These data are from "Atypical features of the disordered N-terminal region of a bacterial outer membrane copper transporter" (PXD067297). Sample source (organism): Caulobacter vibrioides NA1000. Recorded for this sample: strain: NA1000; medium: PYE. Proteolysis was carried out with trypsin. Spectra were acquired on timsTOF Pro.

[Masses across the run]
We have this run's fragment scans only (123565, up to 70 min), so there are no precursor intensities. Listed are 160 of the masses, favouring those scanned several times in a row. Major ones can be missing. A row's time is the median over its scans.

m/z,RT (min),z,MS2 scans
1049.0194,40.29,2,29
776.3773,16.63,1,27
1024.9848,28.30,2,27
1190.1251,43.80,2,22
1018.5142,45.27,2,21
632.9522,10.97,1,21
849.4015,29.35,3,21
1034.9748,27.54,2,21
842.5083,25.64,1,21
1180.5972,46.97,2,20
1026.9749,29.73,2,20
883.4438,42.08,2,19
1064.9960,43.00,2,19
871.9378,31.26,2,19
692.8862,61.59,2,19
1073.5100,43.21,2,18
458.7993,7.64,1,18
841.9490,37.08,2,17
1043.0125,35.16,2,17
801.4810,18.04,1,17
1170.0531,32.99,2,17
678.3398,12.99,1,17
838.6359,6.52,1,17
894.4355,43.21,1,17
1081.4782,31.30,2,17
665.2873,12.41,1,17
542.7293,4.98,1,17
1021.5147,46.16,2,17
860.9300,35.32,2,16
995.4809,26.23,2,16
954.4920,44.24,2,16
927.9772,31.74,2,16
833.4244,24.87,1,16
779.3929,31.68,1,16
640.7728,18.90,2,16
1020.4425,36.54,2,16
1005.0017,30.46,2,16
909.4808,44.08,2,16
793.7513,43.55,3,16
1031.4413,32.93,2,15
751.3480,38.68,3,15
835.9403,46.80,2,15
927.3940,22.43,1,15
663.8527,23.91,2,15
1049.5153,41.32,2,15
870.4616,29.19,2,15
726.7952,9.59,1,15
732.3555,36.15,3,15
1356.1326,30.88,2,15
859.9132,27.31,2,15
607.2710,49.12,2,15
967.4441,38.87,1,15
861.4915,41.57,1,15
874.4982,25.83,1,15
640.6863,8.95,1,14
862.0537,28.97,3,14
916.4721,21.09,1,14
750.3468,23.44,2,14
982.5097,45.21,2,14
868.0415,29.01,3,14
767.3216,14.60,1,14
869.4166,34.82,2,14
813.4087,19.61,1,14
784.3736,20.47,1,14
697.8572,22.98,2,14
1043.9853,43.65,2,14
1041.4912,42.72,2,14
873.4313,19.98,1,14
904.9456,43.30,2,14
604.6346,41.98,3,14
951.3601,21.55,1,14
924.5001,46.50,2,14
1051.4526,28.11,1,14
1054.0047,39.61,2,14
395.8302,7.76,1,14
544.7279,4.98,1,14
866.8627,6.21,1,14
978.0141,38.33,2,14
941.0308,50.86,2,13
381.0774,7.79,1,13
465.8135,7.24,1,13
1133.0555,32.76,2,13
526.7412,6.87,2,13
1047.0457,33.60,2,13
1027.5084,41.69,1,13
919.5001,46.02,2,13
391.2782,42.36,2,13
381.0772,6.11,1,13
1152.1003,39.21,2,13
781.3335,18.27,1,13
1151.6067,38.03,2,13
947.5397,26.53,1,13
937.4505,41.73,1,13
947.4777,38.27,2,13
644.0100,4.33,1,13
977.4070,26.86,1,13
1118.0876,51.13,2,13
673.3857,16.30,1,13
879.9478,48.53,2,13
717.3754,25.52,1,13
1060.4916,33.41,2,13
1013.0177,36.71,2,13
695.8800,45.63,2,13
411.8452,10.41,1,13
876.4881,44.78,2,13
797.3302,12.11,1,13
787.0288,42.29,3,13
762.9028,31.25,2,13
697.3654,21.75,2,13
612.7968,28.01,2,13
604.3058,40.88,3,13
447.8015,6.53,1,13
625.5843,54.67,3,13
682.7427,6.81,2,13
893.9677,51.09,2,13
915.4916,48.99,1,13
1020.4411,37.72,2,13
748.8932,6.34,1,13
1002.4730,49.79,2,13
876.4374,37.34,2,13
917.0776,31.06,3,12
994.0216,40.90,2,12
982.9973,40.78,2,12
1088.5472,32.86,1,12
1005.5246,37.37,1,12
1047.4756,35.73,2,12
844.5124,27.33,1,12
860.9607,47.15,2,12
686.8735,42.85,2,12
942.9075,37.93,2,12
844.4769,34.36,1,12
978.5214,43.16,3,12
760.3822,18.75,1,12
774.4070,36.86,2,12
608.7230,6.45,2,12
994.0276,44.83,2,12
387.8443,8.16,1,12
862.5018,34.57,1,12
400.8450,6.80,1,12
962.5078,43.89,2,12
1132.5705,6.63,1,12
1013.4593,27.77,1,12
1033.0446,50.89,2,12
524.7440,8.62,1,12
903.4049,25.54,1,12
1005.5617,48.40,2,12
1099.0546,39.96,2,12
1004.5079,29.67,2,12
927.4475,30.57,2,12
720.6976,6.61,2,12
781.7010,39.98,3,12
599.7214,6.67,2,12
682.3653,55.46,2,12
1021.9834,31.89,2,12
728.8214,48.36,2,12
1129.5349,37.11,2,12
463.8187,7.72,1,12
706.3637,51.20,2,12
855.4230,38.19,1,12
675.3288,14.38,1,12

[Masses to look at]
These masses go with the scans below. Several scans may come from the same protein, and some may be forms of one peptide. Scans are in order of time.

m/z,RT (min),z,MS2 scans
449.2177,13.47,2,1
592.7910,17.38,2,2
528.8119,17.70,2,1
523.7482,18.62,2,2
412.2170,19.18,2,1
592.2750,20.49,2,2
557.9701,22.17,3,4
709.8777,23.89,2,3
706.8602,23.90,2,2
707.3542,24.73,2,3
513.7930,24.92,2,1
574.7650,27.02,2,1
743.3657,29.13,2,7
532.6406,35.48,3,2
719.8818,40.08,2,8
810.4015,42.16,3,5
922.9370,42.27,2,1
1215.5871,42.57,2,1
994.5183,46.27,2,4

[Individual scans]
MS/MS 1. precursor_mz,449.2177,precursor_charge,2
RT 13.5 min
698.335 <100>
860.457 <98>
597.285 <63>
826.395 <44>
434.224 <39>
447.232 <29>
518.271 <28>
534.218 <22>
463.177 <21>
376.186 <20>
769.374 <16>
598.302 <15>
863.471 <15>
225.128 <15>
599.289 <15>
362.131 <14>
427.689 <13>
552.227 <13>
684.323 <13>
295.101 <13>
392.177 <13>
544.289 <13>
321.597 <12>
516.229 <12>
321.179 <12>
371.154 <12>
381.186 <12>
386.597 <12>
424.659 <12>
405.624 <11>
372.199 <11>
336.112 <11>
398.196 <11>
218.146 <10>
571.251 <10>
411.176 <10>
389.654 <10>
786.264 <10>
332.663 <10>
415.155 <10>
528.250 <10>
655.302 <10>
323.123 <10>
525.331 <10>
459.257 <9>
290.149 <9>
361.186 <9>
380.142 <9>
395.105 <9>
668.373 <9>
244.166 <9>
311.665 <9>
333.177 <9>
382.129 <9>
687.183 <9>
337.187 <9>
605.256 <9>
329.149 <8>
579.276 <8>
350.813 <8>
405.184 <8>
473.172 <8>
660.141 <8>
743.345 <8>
Fragment assignments: 333.18 is y3 +DAK, 434.22 is y4 +T, 597.29 is y5 +Y, 698.34 is y6 +T, 769.37 is y7 +A, 826.40 is y8 +G, 579.28 is y5-18, 376.19 is y7-18(2+), 405.18 is y8-17(2+), 380.14 is internal-YTD
Best hit: AGATYTDAK
ID confidence: 0.99
Protein: TonB-dependent receptor (CCNA_03248, A0A0H3CB68)

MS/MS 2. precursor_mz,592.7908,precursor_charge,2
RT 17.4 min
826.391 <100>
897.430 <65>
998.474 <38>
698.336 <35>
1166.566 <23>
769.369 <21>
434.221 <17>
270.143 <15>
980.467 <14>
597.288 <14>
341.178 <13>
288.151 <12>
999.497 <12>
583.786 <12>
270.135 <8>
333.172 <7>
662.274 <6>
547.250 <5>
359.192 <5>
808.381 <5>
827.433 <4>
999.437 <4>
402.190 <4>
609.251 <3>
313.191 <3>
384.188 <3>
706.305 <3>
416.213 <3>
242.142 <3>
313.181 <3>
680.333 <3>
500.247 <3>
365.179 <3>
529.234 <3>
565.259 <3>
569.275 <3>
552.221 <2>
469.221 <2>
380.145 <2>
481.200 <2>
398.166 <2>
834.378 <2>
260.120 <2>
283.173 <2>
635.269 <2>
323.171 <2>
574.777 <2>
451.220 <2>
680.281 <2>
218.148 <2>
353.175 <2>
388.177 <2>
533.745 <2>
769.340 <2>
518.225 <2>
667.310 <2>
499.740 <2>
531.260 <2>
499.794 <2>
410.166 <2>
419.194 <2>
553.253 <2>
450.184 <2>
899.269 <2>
Compared with scan 1, this peptide measures about 287.15 Da heavier. Shared peaks include scan 1's y3, y4, y5, y6, y7 and y8.
Fragment assignments: 218.15 is y2 +AK, 333.17 is y3 +D, 434.22 is y4 +T, 597.29 is y5 +Y, 698.34 is y6 +T, 769.37 is y7 +A, 826.39 is y8 +G, 897.43 is y9 +A, 998.47 is y10 +T, 499.74 is y10(2+), 288.15 is b3 +SVT, 359.19 is b4 +A, 416.21 is b5 +G, 680.33 is y6-18, 808.38 is y8-18, 980.47 is y10-18, 270.14 is b3-18, 341.18 is b4-18, 583.79 is parent-18(2+), 380.15 is internal-YTD
Best hit: SVTAGATYTDAK
ID confidence: 0.99
Protein: TonB-dependent receptor (CCNA_03248, A0A0H3CB68)

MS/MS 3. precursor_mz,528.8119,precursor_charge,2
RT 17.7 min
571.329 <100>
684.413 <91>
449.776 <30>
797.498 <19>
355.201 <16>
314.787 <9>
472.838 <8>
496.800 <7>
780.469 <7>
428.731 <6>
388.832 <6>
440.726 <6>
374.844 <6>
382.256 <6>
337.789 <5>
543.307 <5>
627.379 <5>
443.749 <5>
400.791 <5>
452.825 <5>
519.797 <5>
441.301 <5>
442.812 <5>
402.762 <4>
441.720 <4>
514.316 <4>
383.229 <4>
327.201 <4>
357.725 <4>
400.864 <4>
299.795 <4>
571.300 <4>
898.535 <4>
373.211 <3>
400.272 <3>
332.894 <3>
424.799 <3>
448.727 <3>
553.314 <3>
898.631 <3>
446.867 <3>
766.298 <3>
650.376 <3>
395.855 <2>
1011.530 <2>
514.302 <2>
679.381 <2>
Fragment assignments: 400.27 is y3 +KPR, 514.32 is y4 +N, 571.33 is y5 +G, 684.41 is y6 +I, 797.50 is y7 +L, 898.54 is y8 +T, 449.78 is y8(2+), 373.21 is b4, 543.31 is b6 +IG, 382.26 is y3-18, 780.47 is y7-17, 355.20 is b4-18, 519.80 is parent-18(2+)
Best hit: SATLIGNKPR
ID confidence: 0.99
Protein: TonB-dependent receptor (CCNA_03248, A0A0H3CB68)

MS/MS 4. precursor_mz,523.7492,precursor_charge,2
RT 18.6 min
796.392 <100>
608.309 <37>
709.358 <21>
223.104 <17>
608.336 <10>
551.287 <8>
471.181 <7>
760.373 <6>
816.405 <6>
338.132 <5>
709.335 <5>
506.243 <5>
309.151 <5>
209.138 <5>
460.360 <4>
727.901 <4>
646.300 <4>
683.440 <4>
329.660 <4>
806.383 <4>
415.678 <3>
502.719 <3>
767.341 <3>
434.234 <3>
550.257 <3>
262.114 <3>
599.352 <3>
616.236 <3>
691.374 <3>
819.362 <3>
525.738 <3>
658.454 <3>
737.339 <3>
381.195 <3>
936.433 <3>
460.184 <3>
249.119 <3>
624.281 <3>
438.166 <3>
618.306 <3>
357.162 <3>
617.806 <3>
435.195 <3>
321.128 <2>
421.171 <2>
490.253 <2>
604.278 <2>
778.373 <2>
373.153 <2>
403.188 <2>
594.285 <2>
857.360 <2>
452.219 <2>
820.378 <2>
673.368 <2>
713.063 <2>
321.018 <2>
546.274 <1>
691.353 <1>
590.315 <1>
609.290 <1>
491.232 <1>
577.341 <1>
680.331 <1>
Fragment assignments: 452.22 is y3 +NYR, 551.29 is y4 +V, 608.31 is y5 +G, 709.36 is y6 +T, 796.39 is y7 +S, 338.13 is b3 +SYS, 435.20 is y3-17, 691.35 is y6-18, 778.37 is y7-18, 421.17 is b4-18, 223.10 is a2
Best hit: SYSTGVNYR
ID confidence: 0.99
Protein: TonB-dependent receptor (CCNA_03248, A0A0H3CB68)

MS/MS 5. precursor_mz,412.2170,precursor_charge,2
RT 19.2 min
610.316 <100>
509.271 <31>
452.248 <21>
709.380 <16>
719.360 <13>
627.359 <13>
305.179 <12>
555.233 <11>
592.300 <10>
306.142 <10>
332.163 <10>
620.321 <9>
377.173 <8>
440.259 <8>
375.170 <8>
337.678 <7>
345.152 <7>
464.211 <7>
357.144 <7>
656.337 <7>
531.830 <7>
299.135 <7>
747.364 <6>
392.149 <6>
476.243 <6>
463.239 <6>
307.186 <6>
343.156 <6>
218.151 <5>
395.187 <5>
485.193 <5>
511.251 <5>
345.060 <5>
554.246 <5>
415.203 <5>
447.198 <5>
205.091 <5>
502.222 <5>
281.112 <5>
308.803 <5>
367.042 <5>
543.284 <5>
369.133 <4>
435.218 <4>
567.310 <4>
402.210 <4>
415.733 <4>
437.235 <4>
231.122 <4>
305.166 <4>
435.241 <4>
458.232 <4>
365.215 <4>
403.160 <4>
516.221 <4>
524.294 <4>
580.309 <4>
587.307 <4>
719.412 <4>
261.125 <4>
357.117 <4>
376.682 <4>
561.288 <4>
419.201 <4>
Fragment assignments: 218.15 is y2 +AK, 305.18 is y3 +S, 452.25 is y4 +F, 509.27 is y5 +G, 610.32 is y6 +T, 709.38 is y7 +V, 435.22 is y4-17, 592.30 is y6-18, 502.22 is b5-17, 306.14 is internal-TGF
Best hit: NVTGFSAK
ID confidence: 0.99
Protein: TonB-dependent receptor (CCNA_03248, A0A0H3CB68)

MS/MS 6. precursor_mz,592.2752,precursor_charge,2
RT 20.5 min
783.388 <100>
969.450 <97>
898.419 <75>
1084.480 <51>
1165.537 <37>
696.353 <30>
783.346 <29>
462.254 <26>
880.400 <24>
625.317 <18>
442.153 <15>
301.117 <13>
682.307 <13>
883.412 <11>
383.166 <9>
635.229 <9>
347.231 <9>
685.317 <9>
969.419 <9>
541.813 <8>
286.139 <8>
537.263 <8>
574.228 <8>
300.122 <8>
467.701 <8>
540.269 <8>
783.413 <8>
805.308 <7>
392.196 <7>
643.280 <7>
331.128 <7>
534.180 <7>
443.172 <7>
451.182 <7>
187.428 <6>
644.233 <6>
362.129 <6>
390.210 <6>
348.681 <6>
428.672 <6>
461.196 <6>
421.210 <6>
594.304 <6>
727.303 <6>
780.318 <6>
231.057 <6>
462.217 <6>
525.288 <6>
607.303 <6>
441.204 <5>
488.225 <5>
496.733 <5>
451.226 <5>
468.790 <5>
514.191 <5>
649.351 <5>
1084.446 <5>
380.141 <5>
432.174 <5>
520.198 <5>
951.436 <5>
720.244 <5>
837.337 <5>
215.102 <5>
Fragment assignments: 347.23 is y3 +TVK, 462.25 is y4 +D, 625.32 is y5 +Y, 696.35 is y6 +A, 348.68 is y6(2+), 783.39 is y7 +S, 392.20 is y7(2+), 898.42 is y8 +D, 969.45 is y9 +A, 1084.48 is y10 +D, 215.10 is b2 +VD, 286.14 is b3 +A, 837.34 is b8, 607.30 is y5-18, 880.40 is y8-18, 441.20 is y8-17(2+), 951.44 is y9-18, 380.14 is internal-YDT, 451.18 is internal-AYDT
Best hit: VDADSAYDTVK
ID confidence: 0.99
Protein: TonB-dependent receptor (CCNA_03248, A0A0H3CB68)

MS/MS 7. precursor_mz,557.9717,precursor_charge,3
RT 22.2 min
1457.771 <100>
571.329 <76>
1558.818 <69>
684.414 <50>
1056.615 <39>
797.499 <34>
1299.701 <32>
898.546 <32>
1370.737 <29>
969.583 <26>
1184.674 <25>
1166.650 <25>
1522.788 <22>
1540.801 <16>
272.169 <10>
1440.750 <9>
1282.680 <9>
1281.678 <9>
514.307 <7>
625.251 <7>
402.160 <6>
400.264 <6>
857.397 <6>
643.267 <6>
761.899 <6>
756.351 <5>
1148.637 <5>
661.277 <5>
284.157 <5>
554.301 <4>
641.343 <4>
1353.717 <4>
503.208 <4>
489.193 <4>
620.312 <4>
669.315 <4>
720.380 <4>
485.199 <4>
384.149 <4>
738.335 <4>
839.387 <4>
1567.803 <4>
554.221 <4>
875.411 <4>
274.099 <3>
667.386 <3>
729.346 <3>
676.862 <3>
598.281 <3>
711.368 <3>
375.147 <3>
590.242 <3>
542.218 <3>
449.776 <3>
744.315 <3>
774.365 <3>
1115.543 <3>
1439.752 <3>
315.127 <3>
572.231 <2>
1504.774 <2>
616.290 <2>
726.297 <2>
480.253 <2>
Against scan 3, the neutral mass is about 615.28 Da heavier. The peaks in common include scan 3's y3, y4, y5, y6, y7, y8 and y8(2+).
Fragment assignments: 272.17 is y2 +PR, 400.26 is y3 +K, 514.31 is y4 +N, 571.33 is y5 +G, 684.41 is y6 +I, 797.50 is y7 +L, 898.55 is y8 +T, 449.78 is y8(2+), 969.58 is y9 +A, 1056.62 is y10 +S, 1184.67 is y11 +Q, 1299.70 is y12 +D, 1370.74 is y13 +A, 1457.77 is y14 +S, 1558.82 is y15 +T, 616.29 is b6, 774.37 is b8 +SA, 875.41 is b9 +T, 554.30 is y5-17, 667.39 is y6-17, 1281.68 is y12-18, 1282.68 is y12-17, 641.34 is y12-18(2+), 1353.72 is y13-17, 676.86 is y13-18(2+), 1439.75 is y14-18, 1440.75 is y14-17, 720.38 is y14-18(2+), 1540.80 is y15-18, 284.16 is b3-18, 598.28 is b6-18, 756.35 is b8-18, 857.40 is b9-18, 315.13 is internal-ADQ, 402.16 is internal-SADQ
Best hit: ITSADQSATLIGNKPR
ID confidence: 0.99
Protein: TonB-dependent receptor (CCNA_03248, A0A0H3CB68)

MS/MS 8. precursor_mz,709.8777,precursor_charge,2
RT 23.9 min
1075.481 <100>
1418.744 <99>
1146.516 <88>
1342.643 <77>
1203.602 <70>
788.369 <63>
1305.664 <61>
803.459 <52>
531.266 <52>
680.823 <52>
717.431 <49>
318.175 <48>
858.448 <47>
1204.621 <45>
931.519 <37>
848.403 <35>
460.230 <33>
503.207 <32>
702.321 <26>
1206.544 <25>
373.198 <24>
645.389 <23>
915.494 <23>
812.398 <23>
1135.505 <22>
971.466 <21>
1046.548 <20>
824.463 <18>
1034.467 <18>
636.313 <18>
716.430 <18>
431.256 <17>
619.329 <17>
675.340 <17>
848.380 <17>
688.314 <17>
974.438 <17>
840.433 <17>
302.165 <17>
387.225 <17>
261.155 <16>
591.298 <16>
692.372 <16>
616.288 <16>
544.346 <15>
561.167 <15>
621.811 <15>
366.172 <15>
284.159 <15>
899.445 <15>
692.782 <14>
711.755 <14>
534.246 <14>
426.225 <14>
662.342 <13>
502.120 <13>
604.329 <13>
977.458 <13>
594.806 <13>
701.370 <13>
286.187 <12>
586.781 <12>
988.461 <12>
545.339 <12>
Compared with scan 7, the neutral mass is about 253.15 Da lighter. The peaks in common include that scan's b6. Moved by the same mass: that scan's y4 to 261.16 (y2 here), y5 to 318.18 (y3 here), y6 to 431.26 (y4 here), y7 to 544.35 (y5 here), y8 to 645.39 (y6 here).
Fragment assignments: 261.16 is y2 +NK, 318.18 is y3 +G, 431.26 is y4 +I, 544.35 is y5 +L, 645.39 is y6 +T, 716.43 is y7 +A, 803.46 is y8 +S, 931.52 is y9 +Q, 1046.55 is y10 +D, 1204.62 is y12 +SA, 1305.66 is y13 +T, 616.29 is b6, 284.16 is b3-18, 971.47 is b10-17, 701.37 is parent-17(2+), 1418.74 is parent
Best hit: ITSADQSATLIGNK
ID confidence: 0.99
Protein: TonB-dependent receptor (CCNA_03248, A0A0H3CB68)

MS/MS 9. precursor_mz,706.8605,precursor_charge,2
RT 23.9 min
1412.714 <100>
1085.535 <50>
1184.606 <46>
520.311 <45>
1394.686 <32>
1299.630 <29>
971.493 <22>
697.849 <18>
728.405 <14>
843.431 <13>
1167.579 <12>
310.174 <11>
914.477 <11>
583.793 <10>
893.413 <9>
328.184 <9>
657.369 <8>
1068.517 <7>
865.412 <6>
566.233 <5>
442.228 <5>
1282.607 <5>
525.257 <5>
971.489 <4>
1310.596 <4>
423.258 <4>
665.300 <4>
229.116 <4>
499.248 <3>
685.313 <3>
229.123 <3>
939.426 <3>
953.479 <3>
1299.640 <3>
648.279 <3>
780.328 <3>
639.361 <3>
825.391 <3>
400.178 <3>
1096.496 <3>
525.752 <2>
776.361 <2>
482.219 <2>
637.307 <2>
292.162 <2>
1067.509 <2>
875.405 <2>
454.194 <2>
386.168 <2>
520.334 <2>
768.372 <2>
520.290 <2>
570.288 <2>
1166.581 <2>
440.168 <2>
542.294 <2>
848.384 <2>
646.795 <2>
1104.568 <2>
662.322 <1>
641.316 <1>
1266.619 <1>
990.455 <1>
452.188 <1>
Fragment assignments: 310.17 is y2 +YK, 423.26 is y3 +L, 520.31 is y4 +P, 657.37 is y5 +H, 728.41 is y6 +A, 843.43 is y7 +D, 914.48 is y8 +A, 971.49 is y9 +G, 1085.54 is y10 +N, 1184.61 is y11 +V, 1299.63 is y12 +D, 229.12 is b2 +ID, 328.18 is b3 +V, 442.23 is b4 +N, 499.25 is b5 +G, 570.29 is b6 +A, 685.31 is b7 +D, 893.41 is b9 +AH, 990.46 is b10 +P, 1266.62 is b12 +LY, 292.16 is y2-18, 953.48 is y9-18, 1067.51 is y10-18, 1068.52 is y10-17, 1166.58 is y11-18, 1167.58 is y11-17, 583.79 is y11-18(2+), 1282.61 is y12-17, 641.32 is y12-18(2+), 482.22 is b5-17, 875.41 is b9-18, 542.29 is a6, 865.41 is a9, 697.85 is parent-18(2+), 1412.71 is parent, 386.17 is internal-DVNG
Best hit: IDVNGADAHPLYK
ID confidence: 0.99
Protein: Glutathione peroxidase (CCNA_01804, A0A0H3C8V1)

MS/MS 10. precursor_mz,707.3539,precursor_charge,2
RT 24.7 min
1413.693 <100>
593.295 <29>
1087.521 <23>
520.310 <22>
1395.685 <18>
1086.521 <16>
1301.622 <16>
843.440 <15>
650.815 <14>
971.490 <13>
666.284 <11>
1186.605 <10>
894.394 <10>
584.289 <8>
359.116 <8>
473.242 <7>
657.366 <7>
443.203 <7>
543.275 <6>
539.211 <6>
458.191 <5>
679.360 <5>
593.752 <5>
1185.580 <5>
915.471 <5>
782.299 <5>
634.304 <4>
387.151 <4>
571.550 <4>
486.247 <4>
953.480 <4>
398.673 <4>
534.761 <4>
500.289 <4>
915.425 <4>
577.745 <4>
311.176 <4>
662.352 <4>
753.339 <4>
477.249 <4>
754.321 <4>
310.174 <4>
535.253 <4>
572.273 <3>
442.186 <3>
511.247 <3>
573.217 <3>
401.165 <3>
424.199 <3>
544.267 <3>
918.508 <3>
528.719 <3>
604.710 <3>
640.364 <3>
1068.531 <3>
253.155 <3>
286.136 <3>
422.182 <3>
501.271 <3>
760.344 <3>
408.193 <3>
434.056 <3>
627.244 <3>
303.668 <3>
Compared with scan 9, this peptide measures about 0.99 Da heavier. The peaks in common include scan 9's y2, y4, y5, y7 and y9. Moved by the same mass: scan 9's b9 to 894.39, y10 to 1086.52, y11 to 1185.58.
Fragment assignments: 310.17 is y2 +YK, 520.31 is y4 +PL, 657.37 is y5 +H, 843.44 is y7 +DA, 971.49 is y9 +GA, 486.25 is y9(2+), 1086.52 is y10 +N(deam), 1185.58 is y11 +V, 593.30 is y11(2+), 650.82 is y12(2+) +D, 894.39 is b9, 634.30 is b12(2+) +PLY, 953.48 is y9-18, 477.25 is y9-18(2+), 1068.53 is y10-18, 534.76 is y10-18(2+), 535.25 is y10-17(2+), 584.29 is y11-18(2+), 1087.52 is b11-17, 544.27 is b11-17(2+), 1413.69 is parent, 359.12 is internal-N(deam)GAD, 387.15 is internal-DVN(deam)G
Best hit: IDVN(deam)GADAHPLYK
ID confidence: 0.99
Protein: Glutathione peroxidase (CCNA_01804, A0A0H3C8V1)

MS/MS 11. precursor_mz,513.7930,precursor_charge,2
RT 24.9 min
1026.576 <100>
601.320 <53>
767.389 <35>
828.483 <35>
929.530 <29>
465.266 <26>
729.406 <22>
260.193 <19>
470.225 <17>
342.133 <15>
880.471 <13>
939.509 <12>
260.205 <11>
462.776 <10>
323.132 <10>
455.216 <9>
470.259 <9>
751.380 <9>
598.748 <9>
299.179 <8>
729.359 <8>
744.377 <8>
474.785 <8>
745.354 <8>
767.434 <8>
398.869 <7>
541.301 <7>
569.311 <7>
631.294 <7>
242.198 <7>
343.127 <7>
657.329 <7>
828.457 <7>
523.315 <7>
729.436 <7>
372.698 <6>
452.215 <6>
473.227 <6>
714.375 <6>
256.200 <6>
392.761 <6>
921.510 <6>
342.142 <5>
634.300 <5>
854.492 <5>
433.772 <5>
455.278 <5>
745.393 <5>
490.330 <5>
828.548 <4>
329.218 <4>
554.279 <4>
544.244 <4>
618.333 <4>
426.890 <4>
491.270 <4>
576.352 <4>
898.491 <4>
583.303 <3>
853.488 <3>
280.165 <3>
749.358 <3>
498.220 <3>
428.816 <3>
Fragment assignments: 260.19 is y2 +LK, 601.32 is y5 +PED, 729.41 is y6 +K, 828.48 is y7 +V, 929.53 is y8 +T, 465.27 is y8(2+), 523.32 is b5, 767.39 is b7 +ED, 880.47 is b8 +L, 583.30 is y5-18, 280.17 is b3-18, 1026.58 is parent, 329.22 is internal-TVK
Best hit: PTVKPEDLK
ID confidence: 0.99
Protein: Glutathione peroxidase (CCNA_01804, A0A0H3C8V1)

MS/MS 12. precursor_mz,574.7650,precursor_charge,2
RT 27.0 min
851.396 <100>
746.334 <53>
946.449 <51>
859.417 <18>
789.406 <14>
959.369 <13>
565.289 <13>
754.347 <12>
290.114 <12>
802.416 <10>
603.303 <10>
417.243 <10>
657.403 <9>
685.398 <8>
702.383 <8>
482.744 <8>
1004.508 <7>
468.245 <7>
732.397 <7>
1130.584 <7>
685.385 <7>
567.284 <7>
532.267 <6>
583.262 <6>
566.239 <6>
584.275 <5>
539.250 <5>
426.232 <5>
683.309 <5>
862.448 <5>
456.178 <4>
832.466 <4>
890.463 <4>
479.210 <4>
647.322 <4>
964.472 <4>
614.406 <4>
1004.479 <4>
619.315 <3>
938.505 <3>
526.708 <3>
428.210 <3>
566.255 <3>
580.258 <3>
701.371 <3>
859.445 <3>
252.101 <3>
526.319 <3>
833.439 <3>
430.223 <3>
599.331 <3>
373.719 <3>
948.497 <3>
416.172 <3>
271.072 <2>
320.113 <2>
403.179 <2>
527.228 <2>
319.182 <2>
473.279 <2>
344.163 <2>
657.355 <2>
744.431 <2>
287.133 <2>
Fragment assignments: 468.25 is y4, 583.26 is y5 +D, 746.33 is y6 +Y, 859.42 is y7 +I, 946.45 is y8 +S, 539.25 is y9(2+) +M, 290.11 is b3 +AMS, 566.26 is b5 +IY, 566.24 is y5-17, 479.21 is internal-SIYD
Best hit: AMSIYDYSAK
ID confidence: 0.99
Protein: Glutathione peroxidase (CCNA_01804, A0A0H3C8V1)

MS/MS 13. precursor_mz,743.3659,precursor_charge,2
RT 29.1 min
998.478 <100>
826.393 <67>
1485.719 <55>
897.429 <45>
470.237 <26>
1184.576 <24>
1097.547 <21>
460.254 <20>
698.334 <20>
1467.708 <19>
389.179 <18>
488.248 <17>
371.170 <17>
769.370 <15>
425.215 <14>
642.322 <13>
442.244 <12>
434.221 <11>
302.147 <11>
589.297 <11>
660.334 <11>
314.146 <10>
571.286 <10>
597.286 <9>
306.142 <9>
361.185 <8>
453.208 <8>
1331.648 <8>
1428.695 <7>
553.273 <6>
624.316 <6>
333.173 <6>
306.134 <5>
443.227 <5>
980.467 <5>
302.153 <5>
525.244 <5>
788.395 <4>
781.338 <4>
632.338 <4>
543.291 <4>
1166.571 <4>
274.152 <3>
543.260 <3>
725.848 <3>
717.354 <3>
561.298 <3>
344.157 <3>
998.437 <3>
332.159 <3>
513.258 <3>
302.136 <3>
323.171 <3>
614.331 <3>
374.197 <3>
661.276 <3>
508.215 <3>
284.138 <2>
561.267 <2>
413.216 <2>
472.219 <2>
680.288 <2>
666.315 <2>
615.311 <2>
Against scan 2, the neutral mass is about 301.15 Da heavier. Recurring here: that scan's y3, y4, y5, y6, y7, y8, y9 and y10. Shifted by that mass: scan 2's b3 to 589.30 (b6 here), b4 to 660.33 (b7 here), b5 to 717.35 (b8 here).
Fragment assignments: 333.17 is y3 +DAK, 434.22 is y4 +T, 597.29 is y5 +Y, 698.33 is y6 +T, 769.37 is y7 +A, 826.39 is y8 +G, 897.43 is y9 +A, 998.48 is y10 +T, 1097.55 is y11 +V, 1184.58 is y12 +S, 1331.65 is y13 +F, 1428.70 is y14 +P, 302.15 is b3 +GPF, 389.18 is b4 +S, 488.25 is b5 +V, 589.30 is b6 +T, 660.33 is b7 +A, 717.35 is b8 +G, 788.40 is b9 +A, 980.47 is y10-18, 1166.57 is y12-18, 284.14 is b3-18, 371.17 is b4-18, 470.24 is b5-18, 571.29 is b6-18, 642.32 is b7-18, 274.15 is a3, 361.19 is a4, 460.25 is a5, 561.30 is a6, 632.34 is a7, 1485.72 is parent, 332.16 is internal-PFS
Best hit: GPFSVTAGATYTDAK
ID confidence: 0.99
Protein: TonB-dependent receptor (CCNA_03248, A0A0H3CB68)

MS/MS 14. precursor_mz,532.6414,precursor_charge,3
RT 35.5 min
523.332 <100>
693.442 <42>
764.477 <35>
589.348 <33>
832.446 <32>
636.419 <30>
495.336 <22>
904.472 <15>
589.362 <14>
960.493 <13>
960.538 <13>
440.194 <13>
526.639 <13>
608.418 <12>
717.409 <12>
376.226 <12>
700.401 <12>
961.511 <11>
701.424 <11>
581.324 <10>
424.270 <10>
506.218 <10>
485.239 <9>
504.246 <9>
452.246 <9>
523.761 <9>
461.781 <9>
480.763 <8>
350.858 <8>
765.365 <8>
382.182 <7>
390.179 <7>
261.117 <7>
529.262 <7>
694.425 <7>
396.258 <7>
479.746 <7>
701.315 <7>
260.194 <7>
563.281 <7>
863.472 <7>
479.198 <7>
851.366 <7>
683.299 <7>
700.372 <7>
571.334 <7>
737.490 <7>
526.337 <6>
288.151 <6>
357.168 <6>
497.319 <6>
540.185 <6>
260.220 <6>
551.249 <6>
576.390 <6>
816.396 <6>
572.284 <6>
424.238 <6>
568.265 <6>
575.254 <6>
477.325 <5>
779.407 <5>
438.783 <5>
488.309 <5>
Fragment assignments: 260.19 is y2 +LK, 488.31 is y4 +LD, 589.36 is y5 +T, 717.41 is y6 +Q, 832.45 is y7 +D, 452.25 is y8(2+) +A, 960.49 is y9 +G, 480.76 is y9(2+), 424.27 is b4, 523.33 is b5 +V, 636.42 is b6 +I, 693.44 is b7 +G, 764.48 is b8 +A, 571.33 is y5-18, 700.40 is y6-17, 526.64 is parent-18(3+)
Best hit: RPGLVIGADQTLDLK
ID confidence: 0.99
Protein: Nucleoside triphosphate pyrophosphatase (CC_0002, Q9AC58)

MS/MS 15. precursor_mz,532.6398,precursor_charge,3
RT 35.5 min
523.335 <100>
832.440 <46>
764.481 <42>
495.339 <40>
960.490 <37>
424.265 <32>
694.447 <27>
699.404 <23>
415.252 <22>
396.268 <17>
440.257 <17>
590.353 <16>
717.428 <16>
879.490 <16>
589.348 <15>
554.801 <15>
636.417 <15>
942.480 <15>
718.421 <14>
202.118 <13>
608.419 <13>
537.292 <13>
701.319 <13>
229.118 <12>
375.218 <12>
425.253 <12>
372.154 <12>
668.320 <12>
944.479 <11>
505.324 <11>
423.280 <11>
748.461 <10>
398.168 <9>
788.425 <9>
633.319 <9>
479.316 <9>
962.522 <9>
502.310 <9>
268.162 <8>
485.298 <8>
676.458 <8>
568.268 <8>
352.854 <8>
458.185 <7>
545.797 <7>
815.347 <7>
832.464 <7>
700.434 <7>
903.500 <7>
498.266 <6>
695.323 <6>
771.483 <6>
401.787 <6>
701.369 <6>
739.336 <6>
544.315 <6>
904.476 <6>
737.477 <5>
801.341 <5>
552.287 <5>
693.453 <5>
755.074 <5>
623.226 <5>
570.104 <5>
The same precursor as scan 14 and at about the same time. Recurring here: that scan's b4, b5, b6, b7, b8, y5, y7 and y9.
Fragment assignments: 375.22 is y3 +DLK, 589.35 is y5 +TL, 717.43 is y6 +Q, 832.44 is y7 +D, 960.49 is y9 +GA, 537.29 is y10(2+) +I, 424.27 is b4, 523.34 is b5 +V, 636.42 is b6 +I, 693.45 is b7 +G, 764.48 is b8 +A, 879.49 is b9 +D, 440.26 is b9(2+), 554.80 is b11(2+) +QT, 699.40 is y6-18, 942.48 is y9-18, 505.32 is b5-18, 545.80 is b11-18(2+), 396.27 is a4, 495.34 is a5, 608.42 is a6, 229.12 is internal-LD, 268.16 is internal-PGL
Best hit: RPGLVIGADQTLDLK
ID confidence: 0.99
Protein: Nucleoside triphosphate pyrophosphatase (CC_0002, Q9AC58)

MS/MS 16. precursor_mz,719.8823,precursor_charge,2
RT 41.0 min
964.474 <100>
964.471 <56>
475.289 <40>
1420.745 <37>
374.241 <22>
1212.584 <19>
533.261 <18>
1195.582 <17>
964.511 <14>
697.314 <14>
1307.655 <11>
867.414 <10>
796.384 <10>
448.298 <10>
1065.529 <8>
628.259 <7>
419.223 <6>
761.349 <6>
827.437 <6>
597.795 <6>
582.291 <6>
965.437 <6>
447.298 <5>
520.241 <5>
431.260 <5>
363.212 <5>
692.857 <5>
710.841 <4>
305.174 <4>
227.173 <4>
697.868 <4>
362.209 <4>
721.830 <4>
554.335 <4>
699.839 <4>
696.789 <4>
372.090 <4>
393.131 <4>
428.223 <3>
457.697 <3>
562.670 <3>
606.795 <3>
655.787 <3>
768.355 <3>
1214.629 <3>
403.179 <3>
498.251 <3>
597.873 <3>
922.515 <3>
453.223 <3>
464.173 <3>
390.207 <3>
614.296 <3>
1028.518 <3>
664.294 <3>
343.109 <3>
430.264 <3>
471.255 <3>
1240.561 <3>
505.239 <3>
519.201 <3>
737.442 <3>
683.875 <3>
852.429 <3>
Fragment assignments: 419.22 is y4, 582.29 is y5 +Y, 697.31 is y6 +D, 796.38 is y7 +V, 867.41 is y8 +A, 964.47 is y9 +P, 1065.53 is y10 +T, 533.26 is y10(2+), 1212.58 is y11 +F, 606.80 is y11(2+), 227.17 is b2 +LL, 374.24 is b3 +F, 475.29 is b4 +T, 597.80 is y11-18(2+), 1307.66 is y12-18, 554.34 is b5-18, 447.30 is a4, 362.21 is internal-LFT
Best hit: LLFTPAVDYNTGK
ID confidence: 0.99
Protein: TonB-dependent receptor (CCNA_03248, A0A0H3CB68)

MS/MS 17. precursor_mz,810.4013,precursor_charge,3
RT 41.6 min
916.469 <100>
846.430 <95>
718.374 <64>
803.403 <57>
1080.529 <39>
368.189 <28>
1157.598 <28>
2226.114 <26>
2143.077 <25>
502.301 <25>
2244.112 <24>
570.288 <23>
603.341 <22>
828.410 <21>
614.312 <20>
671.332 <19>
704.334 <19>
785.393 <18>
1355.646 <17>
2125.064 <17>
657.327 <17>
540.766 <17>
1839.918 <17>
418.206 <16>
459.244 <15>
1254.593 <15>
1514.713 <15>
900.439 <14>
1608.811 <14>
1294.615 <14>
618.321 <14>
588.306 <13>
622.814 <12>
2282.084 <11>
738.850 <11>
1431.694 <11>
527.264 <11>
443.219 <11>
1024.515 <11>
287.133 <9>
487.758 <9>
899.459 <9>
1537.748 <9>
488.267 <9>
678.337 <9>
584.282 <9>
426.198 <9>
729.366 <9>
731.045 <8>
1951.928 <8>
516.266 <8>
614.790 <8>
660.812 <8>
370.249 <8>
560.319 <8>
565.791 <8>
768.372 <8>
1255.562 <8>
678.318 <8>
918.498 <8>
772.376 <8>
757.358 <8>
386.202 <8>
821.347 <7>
Fragment assignments: 502.30 is y4, 603.34 is y5 +T, 718.37 is y6 +D, 846.43 is y7 +Q, 459.24 is y8(2+) +A, 1080.53 is y9 +Y, 540.77 is y9(2+), 584.28 is y10(2+) +S, 1254.59 is y11 +S, 1355.65 is y12 +T, 678.32 is y12(2+), 757.36 is y14(2+) +GT, 1839.92 is y17 +NVI, 2143.08 is y20 +VGF, 2244.11 is y21 +T, 287.13 is b3 +NAT, 386.20 is b4 +V, 443.22 is b5 +G, 704.33 is b7 +FN, 803.40 is b8 +V, 828.41 is y7-18, 900.44 is y8-17, 1608.81 is y15-18, 2125.06 is y20-18, 2226.11 is y21-18, 368.19 is b4-18, 426.20 is b5-17, 785.39 is b8-18, 899.46 is b9-17, 1157.60 is b12-18, 418.21 is internal-VGFN
Best hit: NATVGFNVIGTTSSYAQDTNQLK
ID confidence: 0.99
Protein: TonB-dependent receptor (CCNA_03248, A0A0H3CB68)

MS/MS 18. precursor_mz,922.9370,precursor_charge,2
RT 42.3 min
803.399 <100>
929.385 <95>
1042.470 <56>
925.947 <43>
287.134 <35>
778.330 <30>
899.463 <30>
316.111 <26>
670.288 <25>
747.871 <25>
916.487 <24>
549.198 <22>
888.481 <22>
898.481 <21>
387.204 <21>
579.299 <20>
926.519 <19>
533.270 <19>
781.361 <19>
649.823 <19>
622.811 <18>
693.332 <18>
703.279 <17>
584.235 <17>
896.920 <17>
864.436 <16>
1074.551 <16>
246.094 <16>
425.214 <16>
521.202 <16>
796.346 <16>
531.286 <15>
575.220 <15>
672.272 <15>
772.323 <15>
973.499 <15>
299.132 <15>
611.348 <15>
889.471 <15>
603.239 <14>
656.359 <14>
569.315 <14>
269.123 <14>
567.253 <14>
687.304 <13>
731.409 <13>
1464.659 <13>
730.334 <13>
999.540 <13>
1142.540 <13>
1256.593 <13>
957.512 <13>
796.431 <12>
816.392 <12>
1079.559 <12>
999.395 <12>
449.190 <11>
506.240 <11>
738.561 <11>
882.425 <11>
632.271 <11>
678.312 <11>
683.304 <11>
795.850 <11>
Fragment assignments: 929.39 is y9, 1042.47 is y10 +I, 287.13 is b3 +NAT, 803.40 is b8, 916.49 is b9 +I, 973.50 is b10 +G, 1074.55 is b11 +T, 316.11 is y3-17, 269.12 is b3-18, 425.21 is b5-18, 687.30 is b7-17, 898.48 is b9-18, 899.46 is b9-17
Best hit: NATVGFNVIGTTSSYAQD
ID confidence: 0.85
Protein: TonB-dependent receptor (CCNA_03248, A0A0H3CB68)

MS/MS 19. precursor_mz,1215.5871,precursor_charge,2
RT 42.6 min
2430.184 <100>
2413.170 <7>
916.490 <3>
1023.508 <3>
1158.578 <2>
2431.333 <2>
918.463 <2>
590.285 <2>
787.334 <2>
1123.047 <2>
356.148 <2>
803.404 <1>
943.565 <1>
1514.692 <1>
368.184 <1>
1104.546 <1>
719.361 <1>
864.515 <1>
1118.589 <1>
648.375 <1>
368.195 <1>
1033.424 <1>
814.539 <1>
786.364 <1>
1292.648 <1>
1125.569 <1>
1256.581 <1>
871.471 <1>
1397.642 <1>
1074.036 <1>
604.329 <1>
Fragment assignments: 604.33 is y5, 719.36 is y6 +D, 918.46 is y8 +AQ, 1514.69 is y14, 1123.05 is y21(2+), 1158.58 is y22(2+) +A, 590.29 is b6, 803.40 is b8 +NV, 916.49 is b9 +I, 368.20 is b4-18, 786.36 is b8-17, 2430.18 is parent
Best hit: NATVGFNVIGTTSSYAQDTNQ(deam)LK
ID confidence: 0.45
Competing matches: NATVGFNVIGTTSSYAQDTN(deam)QLK 0.45
Positional isomers that this scan does not fully resolve.
Protein: TonB-dependent receptor (CCNA_03248, A0A0H3CB68)

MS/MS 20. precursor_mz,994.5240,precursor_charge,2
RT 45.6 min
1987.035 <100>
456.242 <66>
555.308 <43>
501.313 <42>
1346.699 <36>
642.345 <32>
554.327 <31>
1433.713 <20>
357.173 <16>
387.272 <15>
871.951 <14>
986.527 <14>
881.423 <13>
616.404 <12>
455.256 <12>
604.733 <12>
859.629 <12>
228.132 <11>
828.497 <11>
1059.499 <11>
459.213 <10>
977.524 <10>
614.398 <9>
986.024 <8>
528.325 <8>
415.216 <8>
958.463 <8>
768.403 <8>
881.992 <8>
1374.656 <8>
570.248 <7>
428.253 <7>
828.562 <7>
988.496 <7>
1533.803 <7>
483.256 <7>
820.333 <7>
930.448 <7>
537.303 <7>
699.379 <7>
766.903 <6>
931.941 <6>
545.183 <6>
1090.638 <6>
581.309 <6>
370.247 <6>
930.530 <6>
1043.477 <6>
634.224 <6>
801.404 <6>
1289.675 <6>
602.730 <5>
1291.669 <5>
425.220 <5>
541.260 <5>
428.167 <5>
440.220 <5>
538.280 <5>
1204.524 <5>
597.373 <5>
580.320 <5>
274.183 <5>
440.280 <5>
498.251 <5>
Fragment assignments: 274.18 is y2 +VR, 387.27 is y3 +I, 501.31 is y4 +N, 614.40 is y5 +L, 828.50 is y7 +DV, 1289.68 is y12, 1346.70 is y13 +G, 1433.71 is y14 +S, 766.90 is y15(2+) +V, 228.13 is b2 +NI, 357.17 is b3 +Q(deam), 456.24 is b4 +V, 555.31 is b5 +V, 642.35 is b6 +S, 699.38 is b7 +G, 958.46 is b10 +SDG, 1059.50 is b11 +T, 1374.66 is b14 +TDV, 370.25 is y3-17, 597.37 is y5-17, 871.95 is y17-18(2+), 537.30 is b5-18, 538.28 is b5-17, 768.40 is b8-18, 428.25 is a4, 930.45 is a10, 986.02 is parent-17(2+), 415.22 is internal-Q(deam)VVS, 986.53 is parent-17(2+) 13C
Best hit: NIQ(deam)VVSGSDGTTDVLNIVR
ID confidence: 0.85
Competing matches: N(deam)IQVVSGSDGTTDVLNIVR 0.15
Positional isomers that this scan does not fully resolve.
Protein: TonB-dependent receptor (CCNA_03248, A0A0H3CB68)

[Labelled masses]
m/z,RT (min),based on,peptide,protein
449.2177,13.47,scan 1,AGATYTDAK,TonB-dependent receptor (A0A0H3CB68)
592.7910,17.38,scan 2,SVTAGATYTDAK,TonB-dependent receptor (A0A0H3CB68)
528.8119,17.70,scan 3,SATLIGNKPR,TonB-dependent receptor (A0A0H3CB68)
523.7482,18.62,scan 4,SYSTGVNYR,TonB-dependent receptor (A0A0H3CB68)
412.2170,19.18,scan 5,NVTGFSAK,TonB-dependent receptor (A0A0H3CB68)
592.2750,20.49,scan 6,VDADSAYDTVK,TonB-dependent receptor (A0A0H3CB68)
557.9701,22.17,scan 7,ITSADQSATLIGNKPR,TonB-dependent receptor (A0A0H3CB68)
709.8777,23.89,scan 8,ITSADQSATLIGNK,TonB-dependent receptor (A0A0H3CB68)
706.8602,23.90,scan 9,IDVNGADAHPLYK,Glutathione peroxidase (A0A0H3C8V1)
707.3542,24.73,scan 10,IDVN(deam)GADAHPLYK,Glutathione peroxidase (A0A0H3C8V1)
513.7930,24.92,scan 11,PTVKPEDLK,Glutathione peroxidase (A0A0H3C8V1)
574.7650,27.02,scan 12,AMSIYDYSAK,Glutathione peroxidase (A0A0H3C8V1)
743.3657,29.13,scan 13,GPFSVTAGATYTDAK,TonB-dependent receptor (A0A0H3CB68)
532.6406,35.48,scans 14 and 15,RPGLVIGADQTLDLK,CC_0002
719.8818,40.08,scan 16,LLFTPAVDYNTGK,TonB-dependent receptor (A0A0H3CB68)
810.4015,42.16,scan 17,NATVGFNVIGTTSSYAQDTNQLK,TonB-dependent receptor (A0A0H3CB68)
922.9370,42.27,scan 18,NATVGFNVIGTTSSYAQD,TonB-dependent receptor (A0A0H3CB68)
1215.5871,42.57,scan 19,NATVGFNVIGTTSSYAQDTNQ(deam)LK (site uncertain),TonB-dependent receptor (A0A0H3CB68)
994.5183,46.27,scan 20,NIQ(deam)VVSGSDGTTDVLNIVR (site uncertain),TonB-dependent receptor (A0A0H3CB68)

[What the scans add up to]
- Scans 1, 2, 3, 4, 5, 6, 7, 8, 13, 16, 17, 18, 19 and 20: 13 peptides of TonB-dependent receptor (CCNA_03248, A0A0H3CB68). These scans cover residues 586-594, 616-628, 630-640, 656-663, 668-686, 702-732 and 749-771 of its 837 residues.
- Scans 9, 10, 11 and 12: 3 peptides of Glutathione peroxidase (CCNA_01804, A0A0H3C8V1). These scans cover residues 2-11, 97-109 and 145-153 of its 160 residues.